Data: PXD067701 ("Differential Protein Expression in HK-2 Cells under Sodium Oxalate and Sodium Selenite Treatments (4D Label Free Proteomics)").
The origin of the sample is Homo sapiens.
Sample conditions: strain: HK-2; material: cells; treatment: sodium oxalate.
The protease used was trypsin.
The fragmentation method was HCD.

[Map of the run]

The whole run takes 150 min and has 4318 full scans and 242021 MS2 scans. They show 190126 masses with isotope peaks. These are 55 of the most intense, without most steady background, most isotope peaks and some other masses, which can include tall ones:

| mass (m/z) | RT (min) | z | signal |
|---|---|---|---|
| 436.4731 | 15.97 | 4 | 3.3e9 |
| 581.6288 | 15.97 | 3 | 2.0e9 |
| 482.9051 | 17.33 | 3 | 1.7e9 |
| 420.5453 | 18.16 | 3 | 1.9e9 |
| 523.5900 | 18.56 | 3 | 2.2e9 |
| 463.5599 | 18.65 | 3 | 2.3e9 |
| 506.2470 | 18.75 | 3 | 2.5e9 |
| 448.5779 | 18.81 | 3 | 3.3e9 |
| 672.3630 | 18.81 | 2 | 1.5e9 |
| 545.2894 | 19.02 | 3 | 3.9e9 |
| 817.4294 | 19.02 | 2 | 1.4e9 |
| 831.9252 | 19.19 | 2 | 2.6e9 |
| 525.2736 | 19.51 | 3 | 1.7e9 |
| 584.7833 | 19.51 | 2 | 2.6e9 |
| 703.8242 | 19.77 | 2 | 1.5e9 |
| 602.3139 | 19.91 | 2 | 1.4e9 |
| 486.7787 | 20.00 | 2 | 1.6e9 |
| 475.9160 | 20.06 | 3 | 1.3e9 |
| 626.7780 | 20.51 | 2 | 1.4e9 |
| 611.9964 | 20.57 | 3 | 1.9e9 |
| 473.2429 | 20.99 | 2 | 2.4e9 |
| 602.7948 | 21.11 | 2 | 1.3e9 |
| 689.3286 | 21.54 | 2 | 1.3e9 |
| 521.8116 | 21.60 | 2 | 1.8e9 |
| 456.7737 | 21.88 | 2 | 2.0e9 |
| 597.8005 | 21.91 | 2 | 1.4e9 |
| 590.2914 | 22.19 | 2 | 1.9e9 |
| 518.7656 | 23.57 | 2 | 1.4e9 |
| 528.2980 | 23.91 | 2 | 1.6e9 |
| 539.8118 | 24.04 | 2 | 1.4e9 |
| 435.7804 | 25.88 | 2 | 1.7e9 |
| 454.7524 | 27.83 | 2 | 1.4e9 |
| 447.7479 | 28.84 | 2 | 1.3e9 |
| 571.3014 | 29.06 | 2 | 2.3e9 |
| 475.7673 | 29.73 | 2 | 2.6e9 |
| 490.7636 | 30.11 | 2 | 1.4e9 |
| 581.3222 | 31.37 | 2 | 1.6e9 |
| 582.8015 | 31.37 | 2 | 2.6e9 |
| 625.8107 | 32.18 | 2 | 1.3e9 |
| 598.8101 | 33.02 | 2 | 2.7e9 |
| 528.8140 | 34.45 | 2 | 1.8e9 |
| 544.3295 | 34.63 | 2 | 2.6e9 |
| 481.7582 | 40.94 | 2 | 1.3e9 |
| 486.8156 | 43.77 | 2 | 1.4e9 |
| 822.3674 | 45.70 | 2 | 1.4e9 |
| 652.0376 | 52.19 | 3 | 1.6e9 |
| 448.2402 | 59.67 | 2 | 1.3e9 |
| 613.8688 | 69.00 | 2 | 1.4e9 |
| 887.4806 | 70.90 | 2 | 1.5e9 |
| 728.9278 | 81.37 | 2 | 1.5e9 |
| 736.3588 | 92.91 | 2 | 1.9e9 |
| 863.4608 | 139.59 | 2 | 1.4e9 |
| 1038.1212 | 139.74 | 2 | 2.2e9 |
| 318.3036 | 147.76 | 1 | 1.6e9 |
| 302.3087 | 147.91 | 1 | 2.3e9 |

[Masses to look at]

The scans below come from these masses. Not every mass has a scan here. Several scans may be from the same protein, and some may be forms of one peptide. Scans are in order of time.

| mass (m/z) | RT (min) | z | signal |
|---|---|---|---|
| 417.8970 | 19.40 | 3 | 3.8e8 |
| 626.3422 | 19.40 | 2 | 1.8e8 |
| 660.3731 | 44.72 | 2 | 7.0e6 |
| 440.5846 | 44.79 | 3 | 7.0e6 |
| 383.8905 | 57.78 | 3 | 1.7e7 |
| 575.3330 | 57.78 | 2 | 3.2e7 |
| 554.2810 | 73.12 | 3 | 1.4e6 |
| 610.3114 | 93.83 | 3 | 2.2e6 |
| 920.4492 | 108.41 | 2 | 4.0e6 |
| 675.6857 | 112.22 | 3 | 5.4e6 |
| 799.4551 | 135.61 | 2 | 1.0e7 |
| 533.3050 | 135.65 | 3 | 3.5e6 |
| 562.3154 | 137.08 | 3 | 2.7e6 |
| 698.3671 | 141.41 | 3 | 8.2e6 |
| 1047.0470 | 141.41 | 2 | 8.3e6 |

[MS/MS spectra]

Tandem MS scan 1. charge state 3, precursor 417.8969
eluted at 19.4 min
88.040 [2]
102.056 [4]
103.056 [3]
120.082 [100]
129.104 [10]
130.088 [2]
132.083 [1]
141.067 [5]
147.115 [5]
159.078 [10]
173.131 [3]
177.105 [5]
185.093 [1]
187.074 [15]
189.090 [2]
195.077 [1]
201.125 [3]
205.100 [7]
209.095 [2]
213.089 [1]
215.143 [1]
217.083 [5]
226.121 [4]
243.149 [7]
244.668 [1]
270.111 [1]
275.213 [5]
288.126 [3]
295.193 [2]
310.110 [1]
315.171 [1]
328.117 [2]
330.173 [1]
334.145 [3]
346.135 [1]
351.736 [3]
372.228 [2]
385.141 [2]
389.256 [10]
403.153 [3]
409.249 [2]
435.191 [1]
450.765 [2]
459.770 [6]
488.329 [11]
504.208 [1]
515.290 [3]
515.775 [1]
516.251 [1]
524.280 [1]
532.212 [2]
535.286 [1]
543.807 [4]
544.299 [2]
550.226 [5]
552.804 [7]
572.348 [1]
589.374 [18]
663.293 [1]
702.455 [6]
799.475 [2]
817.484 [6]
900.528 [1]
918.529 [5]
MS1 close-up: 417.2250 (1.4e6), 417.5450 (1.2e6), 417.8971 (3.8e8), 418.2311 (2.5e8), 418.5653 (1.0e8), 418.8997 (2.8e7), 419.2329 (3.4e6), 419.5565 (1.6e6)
Ion assignments: imm. E (102.056); imm. F (120.082); y1-H2O (129.104); y1-NH3 (130.088); TG-H2O internal (141.067); y1 (147.115); TG internal (159.078); a2 (173.131); EG internal (187.074); b2 (201.125); y5^2 (244.668); y2 (275.213); y6^2 (295.193); TGVG internal (315.171); b3 (330.173); GEF internal (334.145); y5 (488.329); y6-NH3 (572.348); y6 (589.374)
Shortlist:
1. TVEGEFTGVGKK: 0.90

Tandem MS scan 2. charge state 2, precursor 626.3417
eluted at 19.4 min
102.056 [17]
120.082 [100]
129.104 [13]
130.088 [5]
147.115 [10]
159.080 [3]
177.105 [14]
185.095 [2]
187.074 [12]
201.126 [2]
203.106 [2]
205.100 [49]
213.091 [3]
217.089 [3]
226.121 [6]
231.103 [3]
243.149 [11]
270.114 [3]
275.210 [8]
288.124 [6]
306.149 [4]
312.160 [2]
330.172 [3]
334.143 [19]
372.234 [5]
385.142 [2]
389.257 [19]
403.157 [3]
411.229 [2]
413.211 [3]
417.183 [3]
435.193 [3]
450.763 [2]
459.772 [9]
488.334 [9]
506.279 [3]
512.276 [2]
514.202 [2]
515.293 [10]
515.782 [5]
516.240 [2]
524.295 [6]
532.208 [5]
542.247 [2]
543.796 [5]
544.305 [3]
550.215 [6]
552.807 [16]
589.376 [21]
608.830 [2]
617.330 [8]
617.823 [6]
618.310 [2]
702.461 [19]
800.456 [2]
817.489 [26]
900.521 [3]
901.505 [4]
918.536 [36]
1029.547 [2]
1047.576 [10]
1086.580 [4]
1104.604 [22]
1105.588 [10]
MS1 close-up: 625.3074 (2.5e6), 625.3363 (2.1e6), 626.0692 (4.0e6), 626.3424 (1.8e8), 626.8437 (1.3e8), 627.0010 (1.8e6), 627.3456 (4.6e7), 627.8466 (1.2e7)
Same neutral mass as scan 1, in a different charge state and at about the same time. The peaks in common include scan 1's b2, b3, y1, y2, y5 and y6.
Ion assignments: imm. E (102.056); imm. F (120.082); y1-H2O (129.104); y1-NH3 (130.088); y1 (147.115); b2 (201.126); y2 (275.210); FTG internal (306.149); b3-H2O (312.160); b3 (330.172); GEF internal (334.143); GEFT internal (435.193); y5 (488.334); b5 (516.240); y6 (589.376); precursor-H2O^2 (617.330); precursor-NH3^2 (617.823)
Shortlist:
1. TVEGEFTGVGKK: 0.95

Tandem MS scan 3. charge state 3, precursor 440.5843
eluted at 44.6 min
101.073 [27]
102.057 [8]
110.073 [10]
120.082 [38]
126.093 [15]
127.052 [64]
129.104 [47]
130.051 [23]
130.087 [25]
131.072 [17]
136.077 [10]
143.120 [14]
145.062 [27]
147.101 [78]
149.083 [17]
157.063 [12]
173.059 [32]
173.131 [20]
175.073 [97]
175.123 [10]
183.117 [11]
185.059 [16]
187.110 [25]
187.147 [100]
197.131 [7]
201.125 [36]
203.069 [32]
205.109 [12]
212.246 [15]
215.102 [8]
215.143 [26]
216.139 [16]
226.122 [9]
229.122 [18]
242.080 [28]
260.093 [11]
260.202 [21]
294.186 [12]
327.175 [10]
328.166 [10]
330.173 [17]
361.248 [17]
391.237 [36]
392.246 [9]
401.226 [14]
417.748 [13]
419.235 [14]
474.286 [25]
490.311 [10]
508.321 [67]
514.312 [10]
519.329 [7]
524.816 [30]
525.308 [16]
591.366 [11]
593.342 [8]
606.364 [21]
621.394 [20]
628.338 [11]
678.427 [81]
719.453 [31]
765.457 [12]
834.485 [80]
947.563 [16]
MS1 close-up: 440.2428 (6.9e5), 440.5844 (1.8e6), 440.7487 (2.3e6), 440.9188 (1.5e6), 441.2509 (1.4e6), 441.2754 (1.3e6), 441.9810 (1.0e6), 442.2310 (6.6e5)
Ion assignments: imm. E (102.057); imm. F (120.082); y1-H2O (129.104); y1-NH3 (130.087); a2 (173.131); b2-H2O (183.117); b2 (201.125); y2 (294.186); y8^2 (474.286); y4 (519.329); y5 (606.364); y6 (719.453); y8 (947.563)
Shortlist:
1. LSGDEVLSPKFK: 0.90

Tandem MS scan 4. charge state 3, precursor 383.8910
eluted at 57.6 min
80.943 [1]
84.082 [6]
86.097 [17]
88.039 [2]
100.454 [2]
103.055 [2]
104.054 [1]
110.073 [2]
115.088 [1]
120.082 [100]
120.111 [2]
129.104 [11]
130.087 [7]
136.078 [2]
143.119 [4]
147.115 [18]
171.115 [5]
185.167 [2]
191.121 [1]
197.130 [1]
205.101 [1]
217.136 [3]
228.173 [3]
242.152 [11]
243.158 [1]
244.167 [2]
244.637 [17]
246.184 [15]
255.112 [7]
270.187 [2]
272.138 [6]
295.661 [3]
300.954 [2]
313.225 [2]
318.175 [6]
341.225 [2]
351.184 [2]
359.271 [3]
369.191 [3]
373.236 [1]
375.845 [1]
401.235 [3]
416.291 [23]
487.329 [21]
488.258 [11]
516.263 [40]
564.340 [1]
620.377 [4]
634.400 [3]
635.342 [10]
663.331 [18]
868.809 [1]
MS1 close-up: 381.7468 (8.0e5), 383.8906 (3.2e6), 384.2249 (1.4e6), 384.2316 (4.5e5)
Ion assignments: imm. K-NH3 (84.082); imm. L/I (86.097); a1 (88.039); imm. F (120.082); y1-H2O (129.104); y1-NH3 (130.087); GL-CO internal (143.119); y1 (147.115); GL internal (171.115); y2-H2O (228.173); AGL internal (242.152); y5^2 (244.167); y2 (246.184); b2-NH3 (255.112); GLV internal (270.187); b2 (272.138); AGLV internal (341.225); b3-H2O (351.184); y3 (359.271); b3 (369.191); RPF internal (401.235); y4 (416.291); y5 (487.329); b4 (516.263); y6 (634.400); b5 (663.331)
Shortlist:
1. DRPFFAGLVK: 0.99

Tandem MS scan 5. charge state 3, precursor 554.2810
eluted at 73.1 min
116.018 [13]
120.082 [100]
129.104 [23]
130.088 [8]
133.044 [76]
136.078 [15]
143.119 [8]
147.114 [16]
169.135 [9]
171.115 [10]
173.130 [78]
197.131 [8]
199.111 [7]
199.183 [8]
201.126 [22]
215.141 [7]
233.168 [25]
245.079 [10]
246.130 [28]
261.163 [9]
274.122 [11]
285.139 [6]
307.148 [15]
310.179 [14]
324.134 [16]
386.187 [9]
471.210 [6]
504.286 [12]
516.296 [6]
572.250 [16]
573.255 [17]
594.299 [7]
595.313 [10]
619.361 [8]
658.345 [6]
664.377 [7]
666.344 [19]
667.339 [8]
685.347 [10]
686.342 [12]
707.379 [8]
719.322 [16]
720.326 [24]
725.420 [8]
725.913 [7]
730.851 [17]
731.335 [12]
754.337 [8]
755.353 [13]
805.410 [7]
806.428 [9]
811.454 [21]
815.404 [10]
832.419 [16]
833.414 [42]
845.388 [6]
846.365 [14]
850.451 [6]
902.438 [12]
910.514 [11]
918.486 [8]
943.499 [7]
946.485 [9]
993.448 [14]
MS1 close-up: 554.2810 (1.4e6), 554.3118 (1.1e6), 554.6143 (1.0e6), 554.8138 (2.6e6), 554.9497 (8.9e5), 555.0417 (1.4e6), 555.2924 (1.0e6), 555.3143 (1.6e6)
Ion assignments: y1-H2O (129.104); y1-NH3 (130.088); imm. C(cam) (133.044); y1 (147.114); a2 (173.130); b2 (201.126); y2 (307.148); y5 (594.299); y11^2 (666.344); y6 (707.379); y12^2 (730.851); y8 (943.499)
Shortlist:
1. SIEDIC(cam)HVLSTVC(cam)K: 0.95

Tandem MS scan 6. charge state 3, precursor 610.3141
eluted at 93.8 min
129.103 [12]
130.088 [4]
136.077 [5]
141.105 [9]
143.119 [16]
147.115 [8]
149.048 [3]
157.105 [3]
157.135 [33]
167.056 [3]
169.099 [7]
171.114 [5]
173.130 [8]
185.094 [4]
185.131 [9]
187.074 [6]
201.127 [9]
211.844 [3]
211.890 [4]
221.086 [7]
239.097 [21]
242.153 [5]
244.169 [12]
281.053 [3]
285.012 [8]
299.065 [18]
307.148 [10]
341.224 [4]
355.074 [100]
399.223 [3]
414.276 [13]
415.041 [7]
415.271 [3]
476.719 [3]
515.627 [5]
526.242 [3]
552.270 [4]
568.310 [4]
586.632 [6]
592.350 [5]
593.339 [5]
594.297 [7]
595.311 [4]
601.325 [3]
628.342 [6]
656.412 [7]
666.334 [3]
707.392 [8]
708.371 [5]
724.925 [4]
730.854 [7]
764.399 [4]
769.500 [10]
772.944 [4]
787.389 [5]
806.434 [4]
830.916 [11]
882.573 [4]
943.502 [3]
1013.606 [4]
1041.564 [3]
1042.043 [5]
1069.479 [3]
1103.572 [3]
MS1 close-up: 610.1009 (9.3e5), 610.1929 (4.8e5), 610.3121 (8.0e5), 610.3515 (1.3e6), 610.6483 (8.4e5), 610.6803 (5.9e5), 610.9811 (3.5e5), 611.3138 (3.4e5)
Compared with scan 5, this peptide measures about 168.10 Da heavier. Recurring here: that scan's y1, y2, y5, y6, y8, y11^2 and y12^2.
Ion assignments: y1-H2O (129.103); y1-NH3 (130.088); a2 (141.105); y1 (147.115); b2 (169.099); y2 (307.148); y9^2 (552.270); y15^3 (586.632); y5 (594.297); y11^2 (666.334); y6 (707.392); b7-H2O (708.371); y12^2 (730.854); y13^2 (787.389); y7 (806.434); y14^2 (830.916); y8 (943.502)
Shortlist:
1. APSIEDIC(cam)HVLSTVC(cam)K: 0.99

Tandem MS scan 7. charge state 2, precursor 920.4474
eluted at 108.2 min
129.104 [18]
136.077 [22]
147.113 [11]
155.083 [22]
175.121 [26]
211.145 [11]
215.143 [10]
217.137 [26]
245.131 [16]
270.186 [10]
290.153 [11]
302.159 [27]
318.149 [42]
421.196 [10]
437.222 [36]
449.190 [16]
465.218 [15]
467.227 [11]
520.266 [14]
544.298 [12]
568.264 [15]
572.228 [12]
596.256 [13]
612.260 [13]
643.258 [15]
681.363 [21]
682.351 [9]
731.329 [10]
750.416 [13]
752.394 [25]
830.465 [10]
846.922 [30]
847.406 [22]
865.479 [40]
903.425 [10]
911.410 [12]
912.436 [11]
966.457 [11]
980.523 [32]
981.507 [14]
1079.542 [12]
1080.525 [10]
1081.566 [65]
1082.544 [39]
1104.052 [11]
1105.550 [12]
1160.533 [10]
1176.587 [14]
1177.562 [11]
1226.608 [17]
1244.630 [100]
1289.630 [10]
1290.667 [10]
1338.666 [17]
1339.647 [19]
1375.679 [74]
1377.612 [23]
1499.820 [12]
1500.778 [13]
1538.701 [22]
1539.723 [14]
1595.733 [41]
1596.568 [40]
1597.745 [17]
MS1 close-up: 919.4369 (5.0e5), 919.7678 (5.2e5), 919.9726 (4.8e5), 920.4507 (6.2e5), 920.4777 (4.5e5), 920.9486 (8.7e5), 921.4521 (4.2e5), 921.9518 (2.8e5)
Ion assignments: imm. Y (136.077); PG internal (155.083); y1 (175.121); TI internal (215.143); a2 (217.137); b2 (245.131); b3 (302.159); PGY internal (318.149); a4 (437.222); PGYM internal (449.190); b4 (465.218); y3 (467.227); a5 (568.264); b5 (596.256); y5 (681.363); y6 (752.394); y14^2 (846.922); y7 (865.479); y8 (980.523); y9 (1081.566); y10-H2O (1226.608); y10 (1244.630); y11 (1375.679); y12 (1538.701); y13 (1595.733)
Shortlist:
1. FPGYMYTDLATIYER: 0.99

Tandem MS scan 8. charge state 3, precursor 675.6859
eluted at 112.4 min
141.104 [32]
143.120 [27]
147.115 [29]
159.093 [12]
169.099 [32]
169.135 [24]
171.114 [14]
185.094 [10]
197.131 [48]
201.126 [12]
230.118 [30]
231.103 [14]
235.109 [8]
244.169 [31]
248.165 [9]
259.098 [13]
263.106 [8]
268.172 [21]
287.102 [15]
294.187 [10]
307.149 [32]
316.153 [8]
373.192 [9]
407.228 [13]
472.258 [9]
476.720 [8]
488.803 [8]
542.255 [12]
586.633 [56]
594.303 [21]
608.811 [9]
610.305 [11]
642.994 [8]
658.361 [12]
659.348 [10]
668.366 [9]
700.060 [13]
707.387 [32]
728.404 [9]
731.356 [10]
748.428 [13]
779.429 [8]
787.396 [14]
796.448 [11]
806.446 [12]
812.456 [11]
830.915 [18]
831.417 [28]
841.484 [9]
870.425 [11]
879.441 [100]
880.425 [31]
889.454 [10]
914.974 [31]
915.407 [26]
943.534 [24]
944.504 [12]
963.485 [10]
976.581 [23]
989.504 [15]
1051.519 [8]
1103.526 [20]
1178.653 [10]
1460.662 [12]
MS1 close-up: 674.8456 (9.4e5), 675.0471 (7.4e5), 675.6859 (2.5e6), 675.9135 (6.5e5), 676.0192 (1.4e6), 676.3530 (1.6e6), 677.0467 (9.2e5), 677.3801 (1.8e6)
Against scan 6, this peptide measures about 196.12 Da heavier. The peaks in common include scan 6's y1, y2, y5, y6, y7, y13^2, y14^2 and y15^3.
Ion assignments: y1 (147.115); a2 (169.135); b2 (197.131); b3 (268.172); y2 (307.149); y8^2 (472.258); PSIED internal (542.255); y15^3 (586.633); y5 (594.303); y10^2 (608.811); b11^2 (610.305); y6 (707.387); y13^2 (787.396); y7 (806.446); y14^2 (830.915); y14^2+i (831.417); y15-H2O^2 (870.425); y15^2 (879.441); y16^2 (914.974); y17^2 (963.485); y9 (1103.526); y12 (1460.662)
Shortlist:
1. VPAPSIEDIC(cam)HVLSTVC(cam)K: 0.99

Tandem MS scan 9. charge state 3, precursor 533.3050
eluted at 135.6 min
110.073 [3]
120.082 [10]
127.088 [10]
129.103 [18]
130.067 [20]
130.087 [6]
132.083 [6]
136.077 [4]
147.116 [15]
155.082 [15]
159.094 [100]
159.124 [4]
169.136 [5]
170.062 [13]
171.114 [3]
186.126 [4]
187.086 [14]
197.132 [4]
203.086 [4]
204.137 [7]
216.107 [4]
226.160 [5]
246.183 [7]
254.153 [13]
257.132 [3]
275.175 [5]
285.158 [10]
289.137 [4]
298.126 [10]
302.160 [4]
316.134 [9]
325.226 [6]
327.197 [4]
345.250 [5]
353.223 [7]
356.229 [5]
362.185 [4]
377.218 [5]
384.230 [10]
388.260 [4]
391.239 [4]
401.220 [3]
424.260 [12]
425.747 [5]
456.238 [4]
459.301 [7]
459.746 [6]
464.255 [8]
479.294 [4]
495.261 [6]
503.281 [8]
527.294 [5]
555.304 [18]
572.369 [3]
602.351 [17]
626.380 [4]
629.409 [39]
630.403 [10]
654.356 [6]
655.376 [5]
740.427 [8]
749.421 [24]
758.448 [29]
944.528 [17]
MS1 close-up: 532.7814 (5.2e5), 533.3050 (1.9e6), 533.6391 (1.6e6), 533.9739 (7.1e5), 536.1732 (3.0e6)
Ion assignments: a2 (127.088); y1-H2O (129.103); y1-NH3 (130.087); y1 (147.116); b2 (155.082); imm. W (159.094); PV-CO internal (169.136); VA internal (171.114); PV internal (197.132); AM internal (203.086); a3 (226.160); y2 (246.183); b3 (254.153); GLN internal (285.158); WE internal (316.134); a4 (325.226); y3 (345.250); b4 (353.223); GLNV internal (384.230); b5 (424.260); y4 (459.301); y8-NH3^2 (464.255); precursor-H2O^3 (527.294); b6 (555.304); y5 (572.369); y6 (629.409); b7 (654.356); y7-H2O (740.427); y7 (758.448); y8 (944.528)
Shortlist:
1. GPVVAMVWEGLNVVK: 0.99

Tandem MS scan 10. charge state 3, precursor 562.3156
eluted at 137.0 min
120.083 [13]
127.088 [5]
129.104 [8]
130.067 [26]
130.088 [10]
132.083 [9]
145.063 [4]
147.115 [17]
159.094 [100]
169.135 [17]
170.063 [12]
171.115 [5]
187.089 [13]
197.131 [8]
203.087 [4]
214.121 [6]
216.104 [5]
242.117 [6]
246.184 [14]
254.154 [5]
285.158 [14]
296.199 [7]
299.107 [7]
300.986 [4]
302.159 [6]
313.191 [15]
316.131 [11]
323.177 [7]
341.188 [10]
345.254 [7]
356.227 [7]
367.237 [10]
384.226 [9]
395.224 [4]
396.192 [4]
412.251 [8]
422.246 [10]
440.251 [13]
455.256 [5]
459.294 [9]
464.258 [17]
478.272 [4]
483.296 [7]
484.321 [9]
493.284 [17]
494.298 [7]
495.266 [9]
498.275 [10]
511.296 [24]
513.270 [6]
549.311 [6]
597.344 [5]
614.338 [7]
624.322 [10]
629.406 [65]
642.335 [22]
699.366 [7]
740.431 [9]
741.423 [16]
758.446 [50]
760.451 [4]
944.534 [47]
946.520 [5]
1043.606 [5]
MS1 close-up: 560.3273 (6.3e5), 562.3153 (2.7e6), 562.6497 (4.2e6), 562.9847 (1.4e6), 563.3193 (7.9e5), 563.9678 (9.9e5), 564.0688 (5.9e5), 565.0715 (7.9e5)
Compared with scan 9, this peptide measures about 87.03 Da heavier. Shared peaks include scan 9's y1, y2, y3, y4, y6, y7 and y8. Moved by the same mass: scan 9's b2 to 242.117 (b3 here), b3 to 341.188 (b4 here), b4 to 440.251 (b5 here), b5 to 511.296 (b6 here), b6 to 642.335 (b7 here).
Ion assignments: y1-H2O (129.104); y1-NH3 (130.088); b2 (145.063); y1 (147.115); imm. W (159.094); PV-CO internal (169.135); VA internal (171.115); PV internal (197.131); AM internal (203.087); a3 (214.121); b3 (242.117); y2 (246.184); GPV internal (254.154); GLN internal (285.158); PVV internal (296.199); VAM internal (302.159); a4 (313.191); WE internal (316.131); b4-H2O (323.177); b4 (341.188); y3 (345.254); PVVA internal (367.237); GLNV internal (384.226); b5-H2O (422.246); b5 (440.251); y4 (459.294); y8-NH3^2 (464.258); a6 (483.296); b6-H2O (493.284); b6 (511.296); y11-H2O^2 (614.338); b7-H2O (624.322); y6 (629.406); b7 (642.335); y7-H2O (740.431); y7-NH3 (741.423); y7 (758.446); y8 (944.534); y9 (1043.606)
Shortlist:
1. SGPVVAMVWEGLNVVK: 0.99

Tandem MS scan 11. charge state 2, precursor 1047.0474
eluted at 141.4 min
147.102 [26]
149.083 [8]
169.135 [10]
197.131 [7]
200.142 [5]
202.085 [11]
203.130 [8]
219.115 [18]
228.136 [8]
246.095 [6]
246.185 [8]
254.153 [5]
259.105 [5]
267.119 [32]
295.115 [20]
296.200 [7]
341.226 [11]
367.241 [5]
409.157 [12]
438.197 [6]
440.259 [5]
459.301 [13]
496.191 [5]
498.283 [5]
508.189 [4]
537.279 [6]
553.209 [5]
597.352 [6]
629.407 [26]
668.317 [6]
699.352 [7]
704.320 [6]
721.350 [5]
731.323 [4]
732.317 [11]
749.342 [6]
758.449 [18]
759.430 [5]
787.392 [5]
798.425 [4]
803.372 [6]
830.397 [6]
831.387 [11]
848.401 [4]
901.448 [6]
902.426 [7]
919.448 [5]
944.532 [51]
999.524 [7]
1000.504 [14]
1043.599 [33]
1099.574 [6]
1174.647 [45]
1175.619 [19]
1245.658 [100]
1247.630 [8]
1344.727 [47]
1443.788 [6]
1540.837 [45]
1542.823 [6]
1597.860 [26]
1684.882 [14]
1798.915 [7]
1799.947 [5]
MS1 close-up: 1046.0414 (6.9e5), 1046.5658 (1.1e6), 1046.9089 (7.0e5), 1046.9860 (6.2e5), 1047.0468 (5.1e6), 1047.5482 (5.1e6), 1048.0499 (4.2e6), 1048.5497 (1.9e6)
Against scan 10, this peptide measures about 408.16 Da heavier. The peaks in common include that scan's y2, y4, y6, y7, y8 and y9. Shifted by that mass: scan 10's b2 to 553.209 (b5 here), b4 to 749.342 (b7 here), b5 to 848.401 (b8 here), b6 to 919.448 (b9 here).
Ion assignments: PV-CO internal (169.135); PV internal (197.131); LN-CO internal (200.142); NS internal (202.085); LN internal (228.136); MN internal (246.095); y2 (246.185); GPV internal (254.153); NSG internal (259.105); a2 (267.119); b2 (295.115); PVV internal (296.200); b3 (409.157); y4 (459.301); b4 (496.191); PVVAM internal (498.283); b5 (553.209); PVVAMV internal (597.352); y6 (629.407); b7-H2O (731.323); b7-NH3 (732.317); b7 (749.342); y7 (758.449); b8-H2O (830.397); b8-NH3 (831.387); b8 (848.401); b9-H2O (901.448); b9-NH3 (902.426); b9 (919.448); y8 (944.532); y9 (1043.599); y10 (1174.647); y11 (1245.658); y12 (1344.727); y13 (1443.788); y14 (1540.837); y15 (1597.860); y16 (1684.882)
Shortlist:
1. YMNSGPVVAMVWEGLNVVK: 0.99

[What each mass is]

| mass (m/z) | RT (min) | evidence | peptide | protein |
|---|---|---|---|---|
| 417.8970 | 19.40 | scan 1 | TVEGEFTGVGKK | SPOUT1 |
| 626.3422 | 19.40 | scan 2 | TVEGEFTGVGKK | SPOUT1 |
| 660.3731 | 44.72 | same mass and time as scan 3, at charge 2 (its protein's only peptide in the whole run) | LSGDEVLSPKFK | MYT1 (rests on one peptide) |
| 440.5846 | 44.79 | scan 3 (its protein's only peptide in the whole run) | LSGDEVLSPKFK | MYT1 (rests on one peptide) |
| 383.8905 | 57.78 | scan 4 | DRPFFAGLVK | a variant or close relative of NME2 |
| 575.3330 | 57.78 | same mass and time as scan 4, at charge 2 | DRPFFAGLVK | a variant or close relative of NME2 |
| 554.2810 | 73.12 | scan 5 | SIEDIC(cam)HVLSTVC(cam)K | RFC3 |
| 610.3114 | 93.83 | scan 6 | APSIEDIC(cam)HVLSTVC(cam)K | RFC3 |
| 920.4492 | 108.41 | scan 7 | FPGYMYTDLATIYER | ATP6V1B2 (or a close relative) |
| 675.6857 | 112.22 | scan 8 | VPAPSIEDIC(cam)HVLSTVC(cam)K | RFC3 |
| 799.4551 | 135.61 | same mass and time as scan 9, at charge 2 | GPVVAMVWEGLNVVK | NME2 (or a close relative) |
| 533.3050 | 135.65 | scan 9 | GPVVAMVWEGLNVVK | NME2 (or a close relative) |
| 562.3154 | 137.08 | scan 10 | SGPVVAMVWEGLNVVK | NME2 (or a close relative) |
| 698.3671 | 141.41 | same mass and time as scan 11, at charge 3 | YMNSGPVVAMVWEGLNVVK | NME2 (or a close relative) |
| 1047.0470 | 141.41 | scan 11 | YMNSGPVVAMVWEGLNVVK | NME2 (or a close relative) |

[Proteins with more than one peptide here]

- Scans 4, 9, 10 and 11: 4 peptides of Nucleoside diphosphate kinase B (NME2, P22392) or of its close relatives.
- Scans 5, 6 and 8: 3 peptides of Replication factor C subunit 3 (RFC3, P40938). These scans cover residues 184-201 of its 356 residues.